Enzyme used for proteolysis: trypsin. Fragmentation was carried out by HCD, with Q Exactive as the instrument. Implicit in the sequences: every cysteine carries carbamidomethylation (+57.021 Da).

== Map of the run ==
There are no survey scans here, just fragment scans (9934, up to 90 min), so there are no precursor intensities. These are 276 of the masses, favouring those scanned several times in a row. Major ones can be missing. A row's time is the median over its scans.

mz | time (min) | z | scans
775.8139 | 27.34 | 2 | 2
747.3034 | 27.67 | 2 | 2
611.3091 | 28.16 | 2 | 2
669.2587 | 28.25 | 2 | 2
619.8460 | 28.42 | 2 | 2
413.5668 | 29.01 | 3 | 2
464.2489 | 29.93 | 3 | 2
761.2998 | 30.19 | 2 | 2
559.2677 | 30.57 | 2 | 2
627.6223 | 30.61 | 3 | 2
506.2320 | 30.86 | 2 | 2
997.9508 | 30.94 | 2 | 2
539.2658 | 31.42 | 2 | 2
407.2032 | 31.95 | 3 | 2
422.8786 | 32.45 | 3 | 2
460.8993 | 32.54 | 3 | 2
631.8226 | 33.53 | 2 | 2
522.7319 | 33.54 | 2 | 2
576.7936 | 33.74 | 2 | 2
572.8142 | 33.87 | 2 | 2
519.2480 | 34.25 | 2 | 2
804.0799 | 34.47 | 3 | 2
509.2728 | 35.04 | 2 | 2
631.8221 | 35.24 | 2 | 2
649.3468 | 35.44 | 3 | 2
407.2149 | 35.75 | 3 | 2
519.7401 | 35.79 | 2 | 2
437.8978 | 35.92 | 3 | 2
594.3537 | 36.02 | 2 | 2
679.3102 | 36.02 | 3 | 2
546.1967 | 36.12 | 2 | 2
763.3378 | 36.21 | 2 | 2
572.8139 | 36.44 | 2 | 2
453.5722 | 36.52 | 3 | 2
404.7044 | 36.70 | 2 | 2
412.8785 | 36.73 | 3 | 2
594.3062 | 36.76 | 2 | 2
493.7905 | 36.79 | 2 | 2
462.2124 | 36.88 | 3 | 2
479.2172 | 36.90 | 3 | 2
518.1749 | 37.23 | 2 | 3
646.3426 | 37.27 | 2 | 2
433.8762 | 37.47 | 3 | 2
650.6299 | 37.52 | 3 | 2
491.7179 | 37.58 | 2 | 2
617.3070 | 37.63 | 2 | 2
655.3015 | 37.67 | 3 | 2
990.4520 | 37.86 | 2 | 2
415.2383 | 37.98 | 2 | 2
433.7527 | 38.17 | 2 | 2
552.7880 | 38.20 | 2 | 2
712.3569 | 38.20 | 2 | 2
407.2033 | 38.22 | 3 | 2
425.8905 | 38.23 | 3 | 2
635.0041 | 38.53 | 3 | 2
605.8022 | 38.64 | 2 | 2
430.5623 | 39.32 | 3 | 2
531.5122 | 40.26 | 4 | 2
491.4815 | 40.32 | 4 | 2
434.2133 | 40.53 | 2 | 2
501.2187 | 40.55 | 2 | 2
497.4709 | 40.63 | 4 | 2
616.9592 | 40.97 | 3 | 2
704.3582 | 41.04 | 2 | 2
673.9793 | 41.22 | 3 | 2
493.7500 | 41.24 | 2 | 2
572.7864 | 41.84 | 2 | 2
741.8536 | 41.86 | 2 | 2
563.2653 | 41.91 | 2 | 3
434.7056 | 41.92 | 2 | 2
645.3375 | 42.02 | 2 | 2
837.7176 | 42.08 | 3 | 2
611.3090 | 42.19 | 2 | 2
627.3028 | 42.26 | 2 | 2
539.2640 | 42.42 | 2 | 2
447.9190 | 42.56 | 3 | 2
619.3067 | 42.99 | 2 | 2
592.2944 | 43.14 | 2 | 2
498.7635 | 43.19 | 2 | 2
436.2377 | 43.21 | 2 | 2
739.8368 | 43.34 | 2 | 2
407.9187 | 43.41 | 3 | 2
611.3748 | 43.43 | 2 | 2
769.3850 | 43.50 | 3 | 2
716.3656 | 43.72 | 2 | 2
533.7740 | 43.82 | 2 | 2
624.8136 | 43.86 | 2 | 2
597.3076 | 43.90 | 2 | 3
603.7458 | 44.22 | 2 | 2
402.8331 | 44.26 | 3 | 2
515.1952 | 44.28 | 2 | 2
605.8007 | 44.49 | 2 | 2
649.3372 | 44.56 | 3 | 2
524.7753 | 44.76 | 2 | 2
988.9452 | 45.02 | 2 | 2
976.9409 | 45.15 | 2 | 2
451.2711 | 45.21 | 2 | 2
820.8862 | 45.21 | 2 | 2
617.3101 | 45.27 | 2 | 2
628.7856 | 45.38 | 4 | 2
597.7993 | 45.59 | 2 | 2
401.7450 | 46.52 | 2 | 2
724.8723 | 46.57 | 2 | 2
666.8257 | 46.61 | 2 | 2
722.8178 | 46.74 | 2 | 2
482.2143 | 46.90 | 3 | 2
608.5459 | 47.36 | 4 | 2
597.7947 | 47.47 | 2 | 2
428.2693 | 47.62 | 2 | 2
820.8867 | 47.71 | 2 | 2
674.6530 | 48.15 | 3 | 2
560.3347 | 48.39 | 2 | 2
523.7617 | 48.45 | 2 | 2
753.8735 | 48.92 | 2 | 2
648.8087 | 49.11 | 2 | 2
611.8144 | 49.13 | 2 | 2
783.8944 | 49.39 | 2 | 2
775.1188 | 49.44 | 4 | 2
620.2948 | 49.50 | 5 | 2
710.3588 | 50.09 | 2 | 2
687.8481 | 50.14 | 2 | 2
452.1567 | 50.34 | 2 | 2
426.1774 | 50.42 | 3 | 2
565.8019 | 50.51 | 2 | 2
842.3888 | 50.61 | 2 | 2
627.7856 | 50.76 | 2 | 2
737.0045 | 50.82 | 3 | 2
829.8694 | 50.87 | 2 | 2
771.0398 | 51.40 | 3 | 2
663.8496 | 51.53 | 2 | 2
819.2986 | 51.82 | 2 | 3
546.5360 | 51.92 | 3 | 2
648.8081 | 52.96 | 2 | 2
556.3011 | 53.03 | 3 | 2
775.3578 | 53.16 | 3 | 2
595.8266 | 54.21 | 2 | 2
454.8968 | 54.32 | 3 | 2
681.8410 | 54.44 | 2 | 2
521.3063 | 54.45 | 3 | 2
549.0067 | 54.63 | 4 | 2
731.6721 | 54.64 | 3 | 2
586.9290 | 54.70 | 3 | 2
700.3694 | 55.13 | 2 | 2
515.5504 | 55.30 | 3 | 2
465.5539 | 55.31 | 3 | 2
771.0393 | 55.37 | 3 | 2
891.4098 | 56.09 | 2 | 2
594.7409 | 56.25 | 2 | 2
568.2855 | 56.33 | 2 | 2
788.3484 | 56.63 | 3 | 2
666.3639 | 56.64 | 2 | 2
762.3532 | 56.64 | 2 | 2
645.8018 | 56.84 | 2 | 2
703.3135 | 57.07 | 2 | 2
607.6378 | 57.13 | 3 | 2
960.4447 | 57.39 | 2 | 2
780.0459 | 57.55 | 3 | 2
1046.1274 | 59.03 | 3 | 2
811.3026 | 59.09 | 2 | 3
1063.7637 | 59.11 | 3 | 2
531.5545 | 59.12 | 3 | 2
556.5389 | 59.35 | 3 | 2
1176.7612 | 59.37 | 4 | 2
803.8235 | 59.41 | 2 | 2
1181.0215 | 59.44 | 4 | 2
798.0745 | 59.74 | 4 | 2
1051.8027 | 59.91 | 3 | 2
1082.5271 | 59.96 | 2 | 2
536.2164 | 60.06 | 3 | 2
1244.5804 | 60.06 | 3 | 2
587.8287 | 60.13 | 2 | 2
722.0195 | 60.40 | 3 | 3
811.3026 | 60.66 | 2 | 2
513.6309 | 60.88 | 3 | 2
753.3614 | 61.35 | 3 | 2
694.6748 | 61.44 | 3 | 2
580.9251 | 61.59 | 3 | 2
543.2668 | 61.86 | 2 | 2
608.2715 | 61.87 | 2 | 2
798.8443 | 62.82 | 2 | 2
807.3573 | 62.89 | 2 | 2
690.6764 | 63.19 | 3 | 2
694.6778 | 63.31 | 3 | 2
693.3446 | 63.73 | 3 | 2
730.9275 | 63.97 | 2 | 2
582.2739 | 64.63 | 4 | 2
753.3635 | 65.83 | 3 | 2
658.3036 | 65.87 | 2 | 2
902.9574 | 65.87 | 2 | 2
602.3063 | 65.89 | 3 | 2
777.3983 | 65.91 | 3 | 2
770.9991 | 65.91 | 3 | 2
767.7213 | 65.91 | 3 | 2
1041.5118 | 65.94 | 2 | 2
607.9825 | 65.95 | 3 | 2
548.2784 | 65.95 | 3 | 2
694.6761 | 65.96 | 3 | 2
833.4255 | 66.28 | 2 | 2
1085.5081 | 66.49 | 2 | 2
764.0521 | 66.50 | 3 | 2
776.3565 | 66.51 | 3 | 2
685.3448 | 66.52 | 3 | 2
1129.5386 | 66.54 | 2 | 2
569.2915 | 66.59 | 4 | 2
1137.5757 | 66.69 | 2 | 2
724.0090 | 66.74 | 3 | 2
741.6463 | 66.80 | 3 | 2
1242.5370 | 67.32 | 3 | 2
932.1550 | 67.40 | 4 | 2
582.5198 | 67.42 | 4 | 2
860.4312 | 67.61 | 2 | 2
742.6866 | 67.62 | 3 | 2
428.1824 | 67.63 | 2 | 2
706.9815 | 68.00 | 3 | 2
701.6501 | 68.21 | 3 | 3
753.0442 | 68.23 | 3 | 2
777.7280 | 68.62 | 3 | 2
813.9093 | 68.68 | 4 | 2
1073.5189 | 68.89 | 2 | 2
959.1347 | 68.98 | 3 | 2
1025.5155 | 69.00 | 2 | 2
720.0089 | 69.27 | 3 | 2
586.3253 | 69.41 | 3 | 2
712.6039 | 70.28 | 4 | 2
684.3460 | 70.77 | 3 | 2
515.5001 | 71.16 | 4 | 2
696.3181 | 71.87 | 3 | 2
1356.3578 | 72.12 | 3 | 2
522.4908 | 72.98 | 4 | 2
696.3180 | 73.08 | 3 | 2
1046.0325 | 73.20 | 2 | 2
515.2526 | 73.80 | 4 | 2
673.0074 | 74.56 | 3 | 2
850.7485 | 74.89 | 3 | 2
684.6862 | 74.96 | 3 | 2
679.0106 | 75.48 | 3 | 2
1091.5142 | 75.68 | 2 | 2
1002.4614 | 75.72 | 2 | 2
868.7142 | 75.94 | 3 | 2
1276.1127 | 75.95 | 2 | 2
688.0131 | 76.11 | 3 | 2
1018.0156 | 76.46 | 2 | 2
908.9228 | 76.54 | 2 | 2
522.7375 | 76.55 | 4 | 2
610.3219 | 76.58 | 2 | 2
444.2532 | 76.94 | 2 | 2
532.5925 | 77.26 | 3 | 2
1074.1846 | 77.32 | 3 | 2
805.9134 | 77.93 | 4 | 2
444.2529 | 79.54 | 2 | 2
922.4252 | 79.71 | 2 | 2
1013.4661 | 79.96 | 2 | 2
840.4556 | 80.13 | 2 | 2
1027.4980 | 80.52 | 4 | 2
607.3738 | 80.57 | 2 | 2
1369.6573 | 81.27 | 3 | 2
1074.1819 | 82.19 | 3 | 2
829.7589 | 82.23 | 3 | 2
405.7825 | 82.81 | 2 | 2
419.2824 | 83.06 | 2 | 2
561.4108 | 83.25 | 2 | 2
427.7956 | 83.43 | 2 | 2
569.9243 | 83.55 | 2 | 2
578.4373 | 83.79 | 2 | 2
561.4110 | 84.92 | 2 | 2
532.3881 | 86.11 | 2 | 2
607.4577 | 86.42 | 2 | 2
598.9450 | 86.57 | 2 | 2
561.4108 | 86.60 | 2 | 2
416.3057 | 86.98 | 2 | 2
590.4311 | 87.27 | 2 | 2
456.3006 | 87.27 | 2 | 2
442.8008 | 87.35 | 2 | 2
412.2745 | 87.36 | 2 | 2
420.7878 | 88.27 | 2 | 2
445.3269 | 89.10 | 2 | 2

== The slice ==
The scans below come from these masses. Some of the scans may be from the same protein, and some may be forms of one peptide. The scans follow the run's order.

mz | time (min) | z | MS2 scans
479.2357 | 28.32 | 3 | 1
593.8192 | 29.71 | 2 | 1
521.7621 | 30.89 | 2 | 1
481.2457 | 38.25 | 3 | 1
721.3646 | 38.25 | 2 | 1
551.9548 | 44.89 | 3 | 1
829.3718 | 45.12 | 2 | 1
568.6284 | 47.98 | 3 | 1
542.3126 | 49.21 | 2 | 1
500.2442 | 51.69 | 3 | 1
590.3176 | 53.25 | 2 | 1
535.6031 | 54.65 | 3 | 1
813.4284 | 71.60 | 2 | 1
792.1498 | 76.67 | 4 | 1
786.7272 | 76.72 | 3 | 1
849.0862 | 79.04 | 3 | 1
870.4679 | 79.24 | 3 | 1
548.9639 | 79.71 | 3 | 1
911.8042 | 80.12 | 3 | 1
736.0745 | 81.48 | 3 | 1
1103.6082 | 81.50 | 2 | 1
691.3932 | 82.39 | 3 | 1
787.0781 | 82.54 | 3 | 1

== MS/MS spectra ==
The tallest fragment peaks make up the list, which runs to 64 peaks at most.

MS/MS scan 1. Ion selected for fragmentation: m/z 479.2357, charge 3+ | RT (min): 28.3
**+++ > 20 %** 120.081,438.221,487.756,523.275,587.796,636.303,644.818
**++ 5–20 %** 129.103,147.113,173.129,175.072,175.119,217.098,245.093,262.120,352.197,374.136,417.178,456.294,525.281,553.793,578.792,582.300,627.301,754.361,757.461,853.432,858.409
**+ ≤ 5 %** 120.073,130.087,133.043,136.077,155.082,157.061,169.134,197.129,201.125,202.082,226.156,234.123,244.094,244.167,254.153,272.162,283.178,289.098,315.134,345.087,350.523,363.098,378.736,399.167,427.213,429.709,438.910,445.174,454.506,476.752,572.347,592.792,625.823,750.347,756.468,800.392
Candidate: FNEAVGDRATAER - 99%
Peak labels:
  120.08 imm(F)
  175.12 y1
  234.12 a2
  244.09 NE internal
  245.09 b2-NH3
  262.12 b2
  315.13 NEA internal
  352.20 y6^2
  374.14 b3-NH3
  429.71 y8-NH3^2
  438.22 y8^2
  445.17 b4-NH3
  487.76 y9^2
  523.28 y10^2
  578.79 y11-H2O^2
  587.80 y11^2
  636.30 y12-NH3^2
  644.82 y12^2
  858.41 y8-NH3

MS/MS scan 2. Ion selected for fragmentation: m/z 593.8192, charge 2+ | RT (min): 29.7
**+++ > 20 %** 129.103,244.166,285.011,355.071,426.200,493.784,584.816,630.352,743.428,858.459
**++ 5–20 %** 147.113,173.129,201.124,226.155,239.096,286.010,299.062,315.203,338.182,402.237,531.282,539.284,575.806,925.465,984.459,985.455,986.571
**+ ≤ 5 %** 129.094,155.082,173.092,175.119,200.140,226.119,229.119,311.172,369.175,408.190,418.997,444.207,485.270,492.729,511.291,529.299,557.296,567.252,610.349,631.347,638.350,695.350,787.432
Candidate: EAKDLVESAPK - 99%
Peak labels:
  129.10 y1-H2O
  147.11 y1
  173.09 a2
  200.14 AK internal
  201.12 DL-CO internal
  226.16 y2-H2O
  229.12 DL internal
  244.17 y2
  311.17 b3-H2O
  315.20 y3
  402.24 y4
  426.20 b4-H2O
  444.21 b4
  485.27 y9-NH3^2
  493.78 y9^2
  529.30 y10^2
  531.28 y5
  539.28 b5-H2O
  557.30 b5
  584.82 prec-H2O^2
  630.35 y6
  638.35 b6-H2O
  743.43 y7
  858.46 y8
  925.47 b9-H2O
  986.57 y9

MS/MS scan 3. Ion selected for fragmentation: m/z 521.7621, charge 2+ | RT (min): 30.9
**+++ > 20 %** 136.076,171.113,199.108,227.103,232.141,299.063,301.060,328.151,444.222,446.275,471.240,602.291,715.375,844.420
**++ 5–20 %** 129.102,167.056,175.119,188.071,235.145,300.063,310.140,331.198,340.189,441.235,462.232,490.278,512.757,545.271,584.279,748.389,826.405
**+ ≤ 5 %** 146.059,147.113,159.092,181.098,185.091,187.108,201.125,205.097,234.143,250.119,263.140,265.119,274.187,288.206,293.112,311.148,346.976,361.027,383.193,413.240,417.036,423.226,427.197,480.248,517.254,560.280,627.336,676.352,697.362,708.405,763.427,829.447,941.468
Candidate: TPELGTPDGR - 99%
Peak labels:
  171.11 a2
  175.12 y1
  181.10 b2-H2O
  199.11 b2
  227.10 PE internal
  232.14 y2
  310.14 b3-H2O
  328.15 b3
  340.19 PEL internal
  413.24 a4
  423.23 b4-H2O
  427.20 y4-NH3
  441.24 b4
  444.22 y4
  462.23 y9-H2O^2
  471.24 y9^2
  480.25 b5-H2O
  512.76 prec-H2O^2
  545.27 y5
  584.28 y6-H2O
  602.29 y6
  697.36 y7-H2O
  715.38 y7
  826.41 y8-H2O
  844.42 y8
  941.47 y9

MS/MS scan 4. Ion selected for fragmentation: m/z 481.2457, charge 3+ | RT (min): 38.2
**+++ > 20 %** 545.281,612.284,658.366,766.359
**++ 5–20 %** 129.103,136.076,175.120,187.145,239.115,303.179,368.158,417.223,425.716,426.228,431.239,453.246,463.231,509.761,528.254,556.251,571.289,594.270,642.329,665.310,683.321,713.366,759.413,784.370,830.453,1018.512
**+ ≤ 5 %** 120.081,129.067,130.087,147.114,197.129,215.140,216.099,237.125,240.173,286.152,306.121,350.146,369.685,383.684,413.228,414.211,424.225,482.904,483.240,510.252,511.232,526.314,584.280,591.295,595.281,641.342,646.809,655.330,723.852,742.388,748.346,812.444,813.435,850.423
Candidate: HTEIMATINQQR - 99%
Peak labels:
  175.12 y1
  187.15 TI-CO internal
  197.13 TI-H2O internal
  215.14 TI internal
  239.12 b2
  286.15 y2-NH3
  303.18 y2
  350.15 b3-H2O
  368.16 b3
  383.68 b7-H2O^2
  413.23 y3-H2O
  414.21 y3-NH3
  431.24 y3
  463.23 b4-H2O
  528.25 y4-NH3
  545.28 y4
  594.27 b5-H2O
  612.28 b5
  641.34 y5-NH3
  655.33 a6
  658.37 y5
  665.31 b6-H2O
  683.32 b6
  742.39 y6-NH3
  759.41 y6
  766.36 b7-H2O
  784.37 b7
  812.44 y7-H2O
  830.45 y7

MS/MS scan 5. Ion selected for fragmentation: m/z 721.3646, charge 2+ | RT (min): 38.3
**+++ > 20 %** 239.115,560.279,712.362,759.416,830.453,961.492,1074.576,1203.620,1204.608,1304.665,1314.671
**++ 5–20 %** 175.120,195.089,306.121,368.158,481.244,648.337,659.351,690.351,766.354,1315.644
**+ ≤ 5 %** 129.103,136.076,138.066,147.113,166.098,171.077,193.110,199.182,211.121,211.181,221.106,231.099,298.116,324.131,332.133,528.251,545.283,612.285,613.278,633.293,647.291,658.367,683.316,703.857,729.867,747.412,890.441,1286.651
Same neutral mass as scan 4, at another charge and at about the same time. Shared peaks include scan 4's b3, b5, b6, y1, y4, y5, y6 and y7.
Candidate: HTEIMATINQQR - 99%
Peak labels:
  175.12 y1
  211.12 a2
  221.11 b2-H2O
  231.10 TE internal
  239.12 b2
  368.16 b3
  481.24 b4
  528.25 y4-NH3
  545.28 y4
  612.29 b5
  658.37 y5
  683.32 b6
  712.36 prec-H2O^2
  759.42 y6
  766.35 b7-H2O
  830.45 y7
  961.49 y8
  1074.58 y9
  1203.62 y10
  1286.65 y11-H2O
  1304.67 y11

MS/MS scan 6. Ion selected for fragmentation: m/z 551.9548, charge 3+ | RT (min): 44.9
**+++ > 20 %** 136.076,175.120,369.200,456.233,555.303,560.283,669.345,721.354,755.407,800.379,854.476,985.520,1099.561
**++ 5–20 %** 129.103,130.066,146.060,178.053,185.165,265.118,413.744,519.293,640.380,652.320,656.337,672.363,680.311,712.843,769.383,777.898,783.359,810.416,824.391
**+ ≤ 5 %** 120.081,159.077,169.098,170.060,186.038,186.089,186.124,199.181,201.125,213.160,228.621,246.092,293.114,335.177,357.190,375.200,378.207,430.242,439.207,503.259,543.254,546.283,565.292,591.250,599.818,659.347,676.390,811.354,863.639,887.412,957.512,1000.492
Candidate: VLGRVDDVMNVSGHR - 99%
Peak labels:
  175.12 y1
  185.17 a2
  213.16 b2
  228.62 y4^2
  246.09 MN internal
  335.18 y6^2
  369.20 y3
  378.21 b7^2
  439.21 y4-NH3
  456.23 y4
  546.28 prec-NH3^3
  555.30 y5
  599.82 b11^2
  640.38 b6
  652.32 y6-NH3
  669.35 y6
  712.84 y13-NH3^2
  721.35 y13^2
  755.41 b7
  769.38 y14-NH3^2
  777.90 y14^2
  783.36 y7-NH3
  800.38 y7
  854.48 b8
  985.52 b9
  1099.56 b10

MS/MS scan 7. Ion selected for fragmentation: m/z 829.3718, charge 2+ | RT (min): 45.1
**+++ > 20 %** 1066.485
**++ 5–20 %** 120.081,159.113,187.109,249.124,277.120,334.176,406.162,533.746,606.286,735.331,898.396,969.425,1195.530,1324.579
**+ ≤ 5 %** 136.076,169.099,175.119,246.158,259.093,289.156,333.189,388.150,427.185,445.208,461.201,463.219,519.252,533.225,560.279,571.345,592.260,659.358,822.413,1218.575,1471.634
Candidate: SVFEEPAYESGESAR - 99%
Peak labels:
  120.08 imm(F)
  136.08 imm(Y)
  159.11 a2
  169.10 b2-H2O
  175.12 y1
  187.11 b2
  246.16 y2
  249.12 FE-CO internal
  259.09 EE internal
  277.12 FE internal
  333.19 y3
  334.18 b3
  388.15 FEE-H2O internal
  406.16 FEE internal
  427.19 EEPA internal
  445.21 b4-H2O
  461.20 EPAY internal
  463.22 b4
  519.25 y5
  533.75 y10^2
  592.26 b5
  606.29 y6
  735.33 y7
  898.40 y8
  969.43 y9
  1066.49 y10
  1195.53 y11
  1324.58 y12
  1471.63 y13

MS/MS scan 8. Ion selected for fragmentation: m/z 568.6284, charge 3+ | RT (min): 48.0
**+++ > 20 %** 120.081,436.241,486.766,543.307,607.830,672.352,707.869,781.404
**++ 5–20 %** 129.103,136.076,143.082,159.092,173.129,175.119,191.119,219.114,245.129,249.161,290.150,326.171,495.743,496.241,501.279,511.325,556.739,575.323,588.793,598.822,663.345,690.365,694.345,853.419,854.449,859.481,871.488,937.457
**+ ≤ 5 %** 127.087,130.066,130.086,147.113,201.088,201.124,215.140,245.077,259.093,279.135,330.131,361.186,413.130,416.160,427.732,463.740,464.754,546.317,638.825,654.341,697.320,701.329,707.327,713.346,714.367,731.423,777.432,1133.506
Candidate: AAFAEEITPVETGGRR - 99%
Peak labels:
  120.08 imm(F)
  143.08 b2
  175.12 y1
  191.12 AF-CO internal
  201.09 AE internal
  215.14 IT internal
  219.11 AF internal
  259.09 EE internal
  290.15 b3
  326.17 PVE internal
  330.13 AEE internal
  361.19 b4
  427.73 y8-NH3^2
  436.24 y8^2
  486.77 y9^2
  543.31 y10^2
  546.32 y5
  598.82 y11-H2O^2
  607.83 y11^2
  663.35 y12-H2O^2
  672.35 y12^2
  707.87 y13^2
  781.40 y14^2
  854.45 y8-NH3

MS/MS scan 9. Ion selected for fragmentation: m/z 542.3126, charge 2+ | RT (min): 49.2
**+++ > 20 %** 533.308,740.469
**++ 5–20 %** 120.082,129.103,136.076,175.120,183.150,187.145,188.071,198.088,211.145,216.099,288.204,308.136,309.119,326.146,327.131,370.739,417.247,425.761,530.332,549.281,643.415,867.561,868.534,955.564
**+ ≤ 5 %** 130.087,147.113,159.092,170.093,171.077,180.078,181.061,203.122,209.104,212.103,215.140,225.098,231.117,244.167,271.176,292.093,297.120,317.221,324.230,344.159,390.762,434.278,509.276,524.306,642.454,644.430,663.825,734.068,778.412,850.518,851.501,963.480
Candidate: QSQPIIELR - 99%
Peak labels:
  175.12 y1
  183.15 PI-CO internal
  198.09 b2-H2O
  211.15 PI internal
  216.10 b2
  271.18 y2-NH3
  288.20 y2
  324.23 PII internal
  326.15 b3-H2O
  327.13 b3-NH3
  344.16 b3
  370.74 y6^2
  417.25 y3
  425.76 y7-H2O^2
  530.33 y4
  533.31 prec-H2O^2
  643.42 y5
  740.47 y6
  778.41 b7-H2O
  850.52 y7-H2O
  851.50 y7-NH3
  868.53 y7
  955.56 y8

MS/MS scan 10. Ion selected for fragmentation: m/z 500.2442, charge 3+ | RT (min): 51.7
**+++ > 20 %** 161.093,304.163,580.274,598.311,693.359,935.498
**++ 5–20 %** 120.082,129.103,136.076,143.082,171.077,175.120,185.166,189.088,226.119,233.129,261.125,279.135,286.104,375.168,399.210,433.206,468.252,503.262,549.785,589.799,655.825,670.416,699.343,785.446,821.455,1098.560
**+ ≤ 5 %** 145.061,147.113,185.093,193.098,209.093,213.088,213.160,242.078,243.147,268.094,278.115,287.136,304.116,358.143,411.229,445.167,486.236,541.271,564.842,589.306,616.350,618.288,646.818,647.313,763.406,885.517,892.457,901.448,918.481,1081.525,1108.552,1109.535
Candidate: TSDPYNKLFEER - 99%
Peak labels:
  120.08 imm(F)
  136.08 imm(Y)
  161.09 a2
  171.08 b2-H2O
  175.12 y1
  185.09 DP-CO internal
  189.09 b2
  213.09 DP internal
  233.13 PY-CO internal
  243.15 NK internal
  261.13 PY internal
  278.12 YN internal
  286.10 b3-H2O
  287.14 y2-NH3
  304.12 b3
  304.16 y2
  375.17 PYN internal
  399.21 y9^3
  411.23 y6^2
  433.21 y3
  468.25 y7^2
  503.26 PYNK internal
  541.27 y8-NH3^2
  549.79 y8^2
  580.27 y4
  589.31 y9-H2O^2
  589.80 y9-NH3^2
  598.31 y9^2
  616.35 PYNKL internal
  646.82 y10-H2O^2
  647.31 y10-NH3^2
  655.83 y10^2
  693.36 y5
  699.34 y11^2
  821.46 y6
  901.45 b8-H2O
  935.50 y7
  1098.56 y8

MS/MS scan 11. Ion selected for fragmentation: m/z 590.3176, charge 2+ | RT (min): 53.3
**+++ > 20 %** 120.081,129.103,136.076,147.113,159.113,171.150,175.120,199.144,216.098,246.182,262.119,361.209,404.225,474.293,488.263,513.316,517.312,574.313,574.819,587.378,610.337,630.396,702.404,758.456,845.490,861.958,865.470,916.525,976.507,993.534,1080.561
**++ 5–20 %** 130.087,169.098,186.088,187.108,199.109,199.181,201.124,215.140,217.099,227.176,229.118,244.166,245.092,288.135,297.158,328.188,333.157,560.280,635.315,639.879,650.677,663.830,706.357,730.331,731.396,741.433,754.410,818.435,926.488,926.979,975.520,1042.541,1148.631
Candidate: VSQYDIIDVK - 99%
Peak labels:
  129.10 y1-H2O
  130.09 y1-NH3
  136.08 imm(Y)
  147.11 y1
  159.11 a2
  169.10 b2-H2O
  187.11 b2
  246.18 y2
  297.16 b3-H2O
  328.19 IDV internal
  361.21 y3
  474.29 y4
  488.26 y8-H2O^2
  587.38 y5
  702.40 y6
  865.47 y7
  975.52 y8-H2O
  976.51 y8-NH3
  993.53 y8
  1080.56 y9

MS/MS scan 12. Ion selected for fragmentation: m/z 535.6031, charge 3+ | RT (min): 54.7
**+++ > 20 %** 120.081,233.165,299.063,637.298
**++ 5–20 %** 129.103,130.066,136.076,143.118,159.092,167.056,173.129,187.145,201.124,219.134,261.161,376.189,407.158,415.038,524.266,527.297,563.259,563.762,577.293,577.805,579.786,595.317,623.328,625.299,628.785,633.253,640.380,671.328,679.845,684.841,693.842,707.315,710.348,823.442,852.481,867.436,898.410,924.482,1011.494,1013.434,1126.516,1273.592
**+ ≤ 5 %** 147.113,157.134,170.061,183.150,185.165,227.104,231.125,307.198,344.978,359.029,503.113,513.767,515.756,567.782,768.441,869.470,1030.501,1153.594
Candidate: FLDKHPEYQDLIS - 99%
Peak labels:
  120.08 imm(F)
  136.08 imm(Y)
  201.12 y2-H2O
  219.13 y2
  227.10 PE internal
  233.17 a2
  261.16 b2
  376.19 b3
  407.16 YQD internal
  515.76 b8^2
  579.79 b9^2
  623.33 b5-H2O
  628.79 b10-NH3^2
  633.25 PEYQD internal
  637.30 b10^2
  684.84 b11-H2O^2
  693.84 b11^2
  867.44 b7
  1030.50 b8
  1273.59 b10

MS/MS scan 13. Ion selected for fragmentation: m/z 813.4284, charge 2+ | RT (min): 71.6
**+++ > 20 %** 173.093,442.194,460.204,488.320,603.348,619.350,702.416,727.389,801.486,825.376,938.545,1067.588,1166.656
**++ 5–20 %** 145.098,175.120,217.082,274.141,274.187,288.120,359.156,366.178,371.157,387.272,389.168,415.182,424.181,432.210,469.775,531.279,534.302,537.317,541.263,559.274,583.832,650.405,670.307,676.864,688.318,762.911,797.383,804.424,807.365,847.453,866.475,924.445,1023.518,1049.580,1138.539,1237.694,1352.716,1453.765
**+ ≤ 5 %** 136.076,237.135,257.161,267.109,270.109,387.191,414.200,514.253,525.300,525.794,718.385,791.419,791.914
Candidate: TATDAVEHVVDTIVR - 99%
Peak labels:
  145.10 a2
  173.09 b2
  175.12 y1
  217.08 TD internal
  237.14 HV internal
  257.16 y2-NH3
  267.11 EH internal
  270.11 ATD-H2O internal
  274.14 b3
  274.19 y2
  288.12 ATD internal
  359.16 ATDA internal
  366.18 VEH internal
  371.16 b4-H2O
  387.19 TDAV internal
  387.27 y3
  389.17 b4
  415.18 DAVE internal
  432.21 a5
  442.19 b5-H2O
  460.20 b5
  469.78 y8^2
  488.32 y4
  531.28 a6
  534.30 y9^2
  541.26 b6-H2O
  559.27 b6
  583.83 y10^2
  603.35 y5
  619.35 y11^2
  670.31 b7-H2O
  676.86 y12^2
  688.32 b7
  702.42 y6
  718.39 y13-H2O^2
  727.39 y13^2
  762.91 y14^2
  797.38 a8
  801.49 y7
  804.42 prec-H2O^2
  807.37 b8-H2O
  825.38 b8
  924.45 b9
  938.55 y8
  1023.52 b10
  1049.58 y9-H2O
  1067.59 y9
  1138.54 b11
  1166.66 y10
  1237.69 y11
  1352.72 y12
  1453.77 y13

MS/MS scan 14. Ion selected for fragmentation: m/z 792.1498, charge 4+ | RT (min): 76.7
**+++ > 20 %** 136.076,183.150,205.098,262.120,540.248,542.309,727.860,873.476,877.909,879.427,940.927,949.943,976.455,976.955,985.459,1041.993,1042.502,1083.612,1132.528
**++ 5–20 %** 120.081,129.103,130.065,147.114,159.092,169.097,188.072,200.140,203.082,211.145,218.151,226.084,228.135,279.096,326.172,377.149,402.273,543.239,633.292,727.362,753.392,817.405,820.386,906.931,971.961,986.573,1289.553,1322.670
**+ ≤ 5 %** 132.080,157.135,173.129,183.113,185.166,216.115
Candidate: VDAGRNPLFQSHMWDGSAIPIDENLAIAK - 90%
Peak labels:
  120.08 imm(F)
  129.10 y1-H2O
  147.11 y1
  159.09 imm(W)
  183.15 PL-CO internal
  200.14 y2-H2O
  211.15 PL internal
  218.15 y2
  228.14 NL internal
  326.17 PID internal
  402.27 y4
  542.31 y10^2
  727.36 b13^2
  873.48 y8
  877.91 b15^2
  940.93 b17-H2O^2
  949.94 b17^2
  976.46 b18-H2O^2
  976.96 b18-NH3^2
  985.46 b18^2
  986.57 y9
  1041.99 b19^2
  1042.50 b19^2 iso1
  1083.61 y10
  1322.67 b12

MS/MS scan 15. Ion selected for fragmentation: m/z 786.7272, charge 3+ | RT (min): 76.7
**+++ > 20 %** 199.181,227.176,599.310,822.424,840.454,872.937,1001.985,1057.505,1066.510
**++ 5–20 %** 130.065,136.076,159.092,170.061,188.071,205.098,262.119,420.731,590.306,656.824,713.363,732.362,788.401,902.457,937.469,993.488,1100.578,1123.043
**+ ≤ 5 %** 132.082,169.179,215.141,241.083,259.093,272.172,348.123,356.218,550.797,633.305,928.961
Candidate: IIEEETAFLDELDSPMPRPR - 99%
Peak labels:
  199.18 a2
  227.18 b2
  241.08 EE-H2O internal
  259.09 EE internal
  272.17 y2
  356.22 b3
  420.73 y7^2
  590.31 y10-H2O^2
  599.31 y10^2
  656.82 y11^2
  713.36 y12^2
  822.42 y14^2
  840.45 y7
  872.94 y15^2
  928.96 y16-NH3^2
  937.47 y16^2
  1001.99 y17^2
  1057.51 y18-H2O^2
  1066.51 y18^2
  1123.04 y19^2

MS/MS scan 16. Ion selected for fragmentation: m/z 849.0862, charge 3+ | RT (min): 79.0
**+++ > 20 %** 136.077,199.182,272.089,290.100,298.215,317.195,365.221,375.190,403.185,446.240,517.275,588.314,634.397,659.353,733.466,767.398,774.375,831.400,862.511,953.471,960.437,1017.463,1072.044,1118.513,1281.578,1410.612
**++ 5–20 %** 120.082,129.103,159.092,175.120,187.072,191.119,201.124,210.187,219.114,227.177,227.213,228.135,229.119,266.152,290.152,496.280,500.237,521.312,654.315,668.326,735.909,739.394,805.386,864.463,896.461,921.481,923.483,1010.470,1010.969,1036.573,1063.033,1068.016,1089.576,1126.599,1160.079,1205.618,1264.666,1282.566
Candidate: SSDLPPAVGVLVEYTGEGDAAAEAAR - 99%
Peak labels:
  136.08 imm(Y)
  175.12 y1
  187.07 GE internal
  201.12 DL-CO internal
  228.14 AVG internal
  229.12 DL internal
  266.15 PPA internal
  272.09 b3-H2O
  290.10 b3
  317.20 y3
  365.22 PPAV internal
  375.19 a4
  403.19 b4
  446.24 y4
  500.24 b5
  517.28 y5
  521.31 PPAVGV internal
  588.31 y6
  659.35 y7
  668.33 b7
  767.40 b8
  774.38 y8
  831.40 y9
  923.48 b10
  960.44 y10
  1017.46 y11
  1036.57 b11
  1063.03 y22-H2O^2
  1072.04 y22^2
  1118.51 y12
  1281.58 y13
  1410.61 y14

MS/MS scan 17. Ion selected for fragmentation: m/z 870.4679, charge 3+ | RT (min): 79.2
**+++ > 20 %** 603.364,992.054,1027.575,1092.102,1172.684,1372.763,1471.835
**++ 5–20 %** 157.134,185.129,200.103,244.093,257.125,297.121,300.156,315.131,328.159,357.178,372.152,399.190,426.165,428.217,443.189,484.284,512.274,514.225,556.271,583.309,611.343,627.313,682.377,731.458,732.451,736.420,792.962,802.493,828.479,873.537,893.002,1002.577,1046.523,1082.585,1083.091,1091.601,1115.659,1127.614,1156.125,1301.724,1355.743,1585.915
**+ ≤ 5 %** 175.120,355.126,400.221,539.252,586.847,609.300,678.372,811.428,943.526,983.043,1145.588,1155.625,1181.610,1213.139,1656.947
Candidate: IADGAQAPTEAIVAEGLEAAKPFIAR - 99%
Peak labels:
  157.13 a2
  175.12 y1
  185.13 b2
  200.10 AQ internal
  244.09 ADG internal
  257.13 GAQ internal
  300.16 b3
  315.13 ADGA internal
  357.18 b4
  372.15 DGAQ internal
  399.19 APTE internal
  400.22 a5
  428.22 b5
  512.27 PTEAI internal
  539.25 b6-NH3
  556.27 b6
  586.85 y11^2
  603.36 y5
  609.30 b7-H2O
  611.34 PTEAIV internal
  627.31 b7
  678.37 y13-NH3^2
  731.46 y6
  736.42 y14^2
  792.96 y15^2
  802.49 y7
  828.48 y16^2
  873.54 y8
  893.00 y17^2
  943.53 y18^2
  983.04 y19-H2O^2
  992.05 y19^2
  1002.58 y9
  1027.58 y20^2
  1082.59 y21-H2O^2
  1083.09 y21-NH3^2
  1091.60 y21^2
  1092.10 y21^2 iso1
  1115.66 y10
  1155.63 y23^2
  1156.13 y23^2 iso1
  1172.68 y11
  1213.14 y24^2
  1301.72 y12
  1355.74 y13-NH3
  1372.76 y13
  1471.84 y14

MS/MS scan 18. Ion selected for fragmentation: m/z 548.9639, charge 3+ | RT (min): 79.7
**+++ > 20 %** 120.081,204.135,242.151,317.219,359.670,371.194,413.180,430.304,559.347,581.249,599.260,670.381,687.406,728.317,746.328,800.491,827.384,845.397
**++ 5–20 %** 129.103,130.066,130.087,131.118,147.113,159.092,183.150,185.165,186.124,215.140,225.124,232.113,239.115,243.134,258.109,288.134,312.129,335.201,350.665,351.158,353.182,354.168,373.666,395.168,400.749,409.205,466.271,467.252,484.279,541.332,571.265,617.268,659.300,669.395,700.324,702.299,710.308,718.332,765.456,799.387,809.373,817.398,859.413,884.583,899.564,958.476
Candidate: SSHTWFVLQEILGK - 99%
Peak labels:
  120.08 imm(F)
  129.10 y1-H2O
  130.09 y1-NH3
  147.11 y1
  159.09 imm(W)
  186.12 y2-H2O
  204.14 y2
  215.14 EI-CO internal
  225.12 EI-H2O internal
  239.12 HT internal
  242.15 LQ internal
  243.13 EI internal
  258.11 QE internal
  288.13 TW internal
  312.13 b3
  317.22 y3
  335.20 y6-H2O^2
  353.18 LQE-H2O internal
  371.19 LQE internal
  373.67 b6^2
  395.17 b4-H2O
  400.75 y7^2
  413.18 b4
  430.30 y4
  484.28 LQEI internal
  541.33 y5-H2O
  559.35 y5
  571.27 a5
  581.25 b5-H2O
  599.26 b5
  669.40 y6-H2O
  670.38 y6-NH3
  687.41 y6
  718.33 a6
  728.32 b6-H2O
  746.33 b6
  800.49 y7
  817.40 a7
  827.38 b7-H2O
  845.40 b7
  899.56 y8
  958.48 b8

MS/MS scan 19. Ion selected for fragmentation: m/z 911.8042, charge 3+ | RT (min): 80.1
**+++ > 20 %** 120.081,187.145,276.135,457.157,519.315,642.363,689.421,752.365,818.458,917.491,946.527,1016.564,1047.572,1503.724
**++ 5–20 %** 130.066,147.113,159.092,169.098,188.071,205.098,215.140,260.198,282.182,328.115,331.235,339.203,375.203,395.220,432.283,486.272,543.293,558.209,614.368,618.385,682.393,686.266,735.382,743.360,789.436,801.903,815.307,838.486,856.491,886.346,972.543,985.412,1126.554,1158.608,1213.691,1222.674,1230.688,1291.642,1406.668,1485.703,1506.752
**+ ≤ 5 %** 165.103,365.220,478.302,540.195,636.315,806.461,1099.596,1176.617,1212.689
Candidate: TIPALGFGVFQVPDDETQEAVSTALK - 99%
Peak labels:
  120.08 imm(F)
  147.11 y1
  169.10 PA internal
  187.15 a2
  205.10 GF internal
  215.14 b2
  260.20 y2
  276.14 FQ internal
  282.18 IPA internal
  328.12 PDD internal
  331.24 y3
  339.20 PALG internal
  365.22 b4-H2O
  375.20 VFQ internal
  432.28 y4
  457.16 PDDE internal
  478.30 b5-H2O
  486.27 PALGF internal
  519.32 y5
  543.29 PALGFG internal
  558.21 PDDET internal
  618.39 y6
  682.39 b7-H2O
  686.27 PDDETQ internal
  689.42 y7
  743.36 y14-H2O^2
  752.37 y14^2
  801.90 y15^2
  818.46 y8
  838.49 b9-H2O
  856.49 b9
  946.53 y9
  1047.57 y10
  1158.61 y11-H2O
  1176.62 y11
  1212.69 b12-H2O
  1230.69 b12
  1291.64 y12
  1406.67 y13
  1485.70 y14-H2O
  1503.72 y14

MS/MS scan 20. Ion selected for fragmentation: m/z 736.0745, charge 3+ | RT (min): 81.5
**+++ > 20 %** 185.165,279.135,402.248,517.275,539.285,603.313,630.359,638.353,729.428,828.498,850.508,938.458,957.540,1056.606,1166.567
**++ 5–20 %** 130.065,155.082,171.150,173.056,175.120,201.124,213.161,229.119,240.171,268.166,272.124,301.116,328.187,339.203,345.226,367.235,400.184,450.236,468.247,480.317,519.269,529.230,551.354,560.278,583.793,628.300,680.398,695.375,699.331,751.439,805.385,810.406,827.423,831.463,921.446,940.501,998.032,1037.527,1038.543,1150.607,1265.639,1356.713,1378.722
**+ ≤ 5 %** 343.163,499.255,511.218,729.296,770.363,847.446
Candidate: VLPGIAEAVGDQVEVVLDGGIR - 99%
Peak labels:
  155.08 PG internal
  173.06 GD internal
  175.12 y1
  185.17 a2
  201.12 VE-CO internal
  213.16 b2
  229.12 VE internal
  268.17 LPG internal
  272.12 AEA internal
  301.12 GDQ internal
  328.19 VEV internal
  339.20 PGIA internal
  343.16 DQV internal
  345.23 y3
  367.24 b4
  400.18 VGDQ internal
  402.25 y4
  468.25 PGIAE internal
  480.32 b5
  517.28 y5
  539.29 PGIAEA internal
  551.35 b6
  630.36 y6
  680.40 b7
  729.43 y7
  751.44 b8
  828.50 y8
  850.51 b9
  957.54 y9
  1056.61 y10
  1150.61 b12
  1356.71 y13
  1378.72 b14

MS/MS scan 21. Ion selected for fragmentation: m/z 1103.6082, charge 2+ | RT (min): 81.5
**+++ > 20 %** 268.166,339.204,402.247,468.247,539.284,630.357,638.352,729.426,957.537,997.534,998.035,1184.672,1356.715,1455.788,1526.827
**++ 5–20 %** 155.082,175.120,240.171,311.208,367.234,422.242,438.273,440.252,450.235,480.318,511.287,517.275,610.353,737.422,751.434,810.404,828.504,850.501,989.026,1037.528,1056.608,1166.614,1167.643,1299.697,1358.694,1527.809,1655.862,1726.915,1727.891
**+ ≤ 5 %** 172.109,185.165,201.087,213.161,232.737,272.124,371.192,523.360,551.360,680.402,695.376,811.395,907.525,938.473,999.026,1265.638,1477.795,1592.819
The same neutral mass as scan 20, in a different charge state and at about the same time. The peaks in common include that scan's y4, y5, y6, y7, y8, y9, y10 and y13.
Candidate: VLPGIAEAVGDQVEVVLDGGIR - 99%
Peak labels:
  155.08 PG internal
  175.12 y1
  185.17 a2
  201.09 AE internal
  213.16 b2
  268.17 LPG internal
  272.12 AEA internal
  339.20 PGIA internal
  367.23 b4
  371.19 GIAE internal
  402.25 y4
  468.25 PGIAE internal
  480.32 b5
  517.28 y5
  523.36 a6
  539.28 PGIAEA internal
  551.36 b6
  630.36 y6
  680.40 b7
  729.43 y7
  751.43 b8
  828.50 y8
  850.50 b9
  907.53 b10
  957.54 y9
  989.03 y20-NH3^2
  997.53 y20^2
  998.04 y20^2 iso1
  1056.61 y10
  1167.64 y11-NH3
  1184.67 y11
  1299.70 y12
  1356.72 y13
  1455.79 y14
  1477.80 b15
  1526.83 y15
  1655.86 y16
  1726.92 y17

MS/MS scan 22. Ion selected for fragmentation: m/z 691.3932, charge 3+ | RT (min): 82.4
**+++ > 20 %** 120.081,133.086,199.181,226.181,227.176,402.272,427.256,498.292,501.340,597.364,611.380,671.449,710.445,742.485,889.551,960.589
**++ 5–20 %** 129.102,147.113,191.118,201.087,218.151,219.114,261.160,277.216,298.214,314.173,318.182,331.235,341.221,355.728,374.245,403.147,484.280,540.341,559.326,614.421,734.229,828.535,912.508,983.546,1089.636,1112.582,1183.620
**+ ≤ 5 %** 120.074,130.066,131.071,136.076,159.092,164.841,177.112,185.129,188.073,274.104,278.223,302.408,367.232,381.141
Candidate: ILAELAVSDAEAFAGLVALAK - 99%
Peak labels:
  120.08 imm(F)
  129.10 y1-H2O
  147.11 y1
  185.13 LA internal
  191.12 AF-CO internal
  199.18 a2
  201.09 AE internal
  218.15 y2
  219.11 AF internal
  227.18 b2
  274.10 SDA internal
  298.21 b3
  314.17 LAE internal
  331.24 y3
  341.22 AGLV internal
  402.27 y4
  403.15 SDAE internal
  427.26 b4
  501.34 y5
  540.34 b5
  611.38 b6
  614.42 y6
  671.45 y7
  710.45 b7
  742.49 y8
  889.55 y9
  912.51 b9
  960.59 y10
  983.55 b10
  1089.64 y11
  1112.58 b11
  1183.62 b12

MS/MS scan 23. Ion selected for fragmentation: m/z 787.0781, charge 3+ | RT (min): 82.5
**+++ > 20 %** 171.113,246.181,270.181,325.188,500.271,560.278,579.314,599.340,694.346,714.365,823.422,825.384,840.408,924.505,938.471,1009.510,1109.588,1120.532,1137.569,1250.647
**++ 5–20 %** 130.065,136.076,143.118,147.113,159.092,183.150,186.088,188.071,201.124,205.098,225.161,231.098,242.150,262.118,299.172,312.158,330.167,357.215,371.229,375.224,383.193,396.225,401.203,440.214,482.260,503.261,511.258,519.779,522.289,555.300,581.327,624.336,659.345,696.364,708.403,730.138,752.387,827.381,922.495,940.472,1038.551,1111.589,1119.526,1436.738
Candidate: VAVTEVDPINALQALMDGFEVK - 99%
Peak labels:
  143.12 a2
  147.11 y1
  171.11 b2
  186.09 NA internal
  201.12 VT internal
  205.10 GF internal
  231.10 TE internal
  242.15 LQ internal
  246.18 y2
  270.18 b3
  299.17 INA internal
  312.16 VDP internal
  325.19 PIN internal
  330.17 VTE internal
  357.22 y3-H2O
  371.23 b4
  375.22 y3
  396.23 PINA internal
  401.20 AVTE internal
  440.21 DPIN internal
  482.26 b5-H2O
  500.27 b5
  522.29 y4
  560.28 y10-H2O^2
  579.31 y5
  581.33 b6-H2O
  599.34 b6
  694.35 y6
  696.36 b7-H2O
  714.37 b7
  823.42 y15^2
  825.38 y7
  924.51 b9
  938.47 y8
  1009.51 y9
  1038.55 b10
  1109.59 b11
  1120.53 y10-NH3
  1137.57 y10
  1250.65 y11

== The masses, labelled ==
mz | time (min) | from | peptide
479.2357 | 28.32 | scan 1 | FNEAVGDRATAER
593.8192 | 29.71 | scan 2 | EAKDLVESAPK
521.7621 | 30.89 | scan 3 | TPELGTPDGR
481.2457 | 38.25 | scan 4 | HTEIMATINQQR
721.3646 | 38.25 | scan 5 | HTEIMATINQQR
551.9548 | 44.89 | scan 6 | VLGRVDDVMNVSGHR
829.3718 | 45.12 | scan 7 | SVFEEPAYESGESAR
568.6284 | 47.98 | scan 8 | AAFAEEITPVETGGRR
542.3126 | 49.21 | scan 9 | QSQPIIELR
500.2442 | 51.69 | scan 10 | TSDPYNKLFEER
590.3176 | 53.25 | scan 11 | VSQYDIIDVK
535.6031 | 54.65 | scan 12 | FLDKHPEYQDLIS
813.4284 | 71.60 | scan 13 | TATDAVEHVVDTIVR
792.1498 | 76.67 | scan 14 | VDAGRNPLFQSHMWDGSAIPIDENLAIAK
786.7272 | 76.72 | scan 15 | IIEEETAFLDELDSPMPRPR
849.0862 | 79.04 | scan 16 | SSDLPPAVGVLVEYTGEGDAAAEAAR
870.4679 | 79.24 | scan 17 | IADGAQAPTEAIVAEGLEAAKPFIAR
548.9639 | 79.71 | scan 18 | SSHTWFVLQEILGK
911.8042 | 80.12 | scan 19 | TIPALGFGVFQVPDDETQEAVSTALK
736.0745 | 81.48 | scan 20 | VLPGIAEAVGDQVEVVLDGGIR
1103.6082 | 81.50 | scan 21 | VLPGIAEAVGDQVEVVLDGGIR
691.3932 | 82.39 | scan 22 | ILAELAVSDAEAFAGLVALAK
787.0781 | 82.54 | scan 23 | VAVTEVDPINALQALMDGFEVK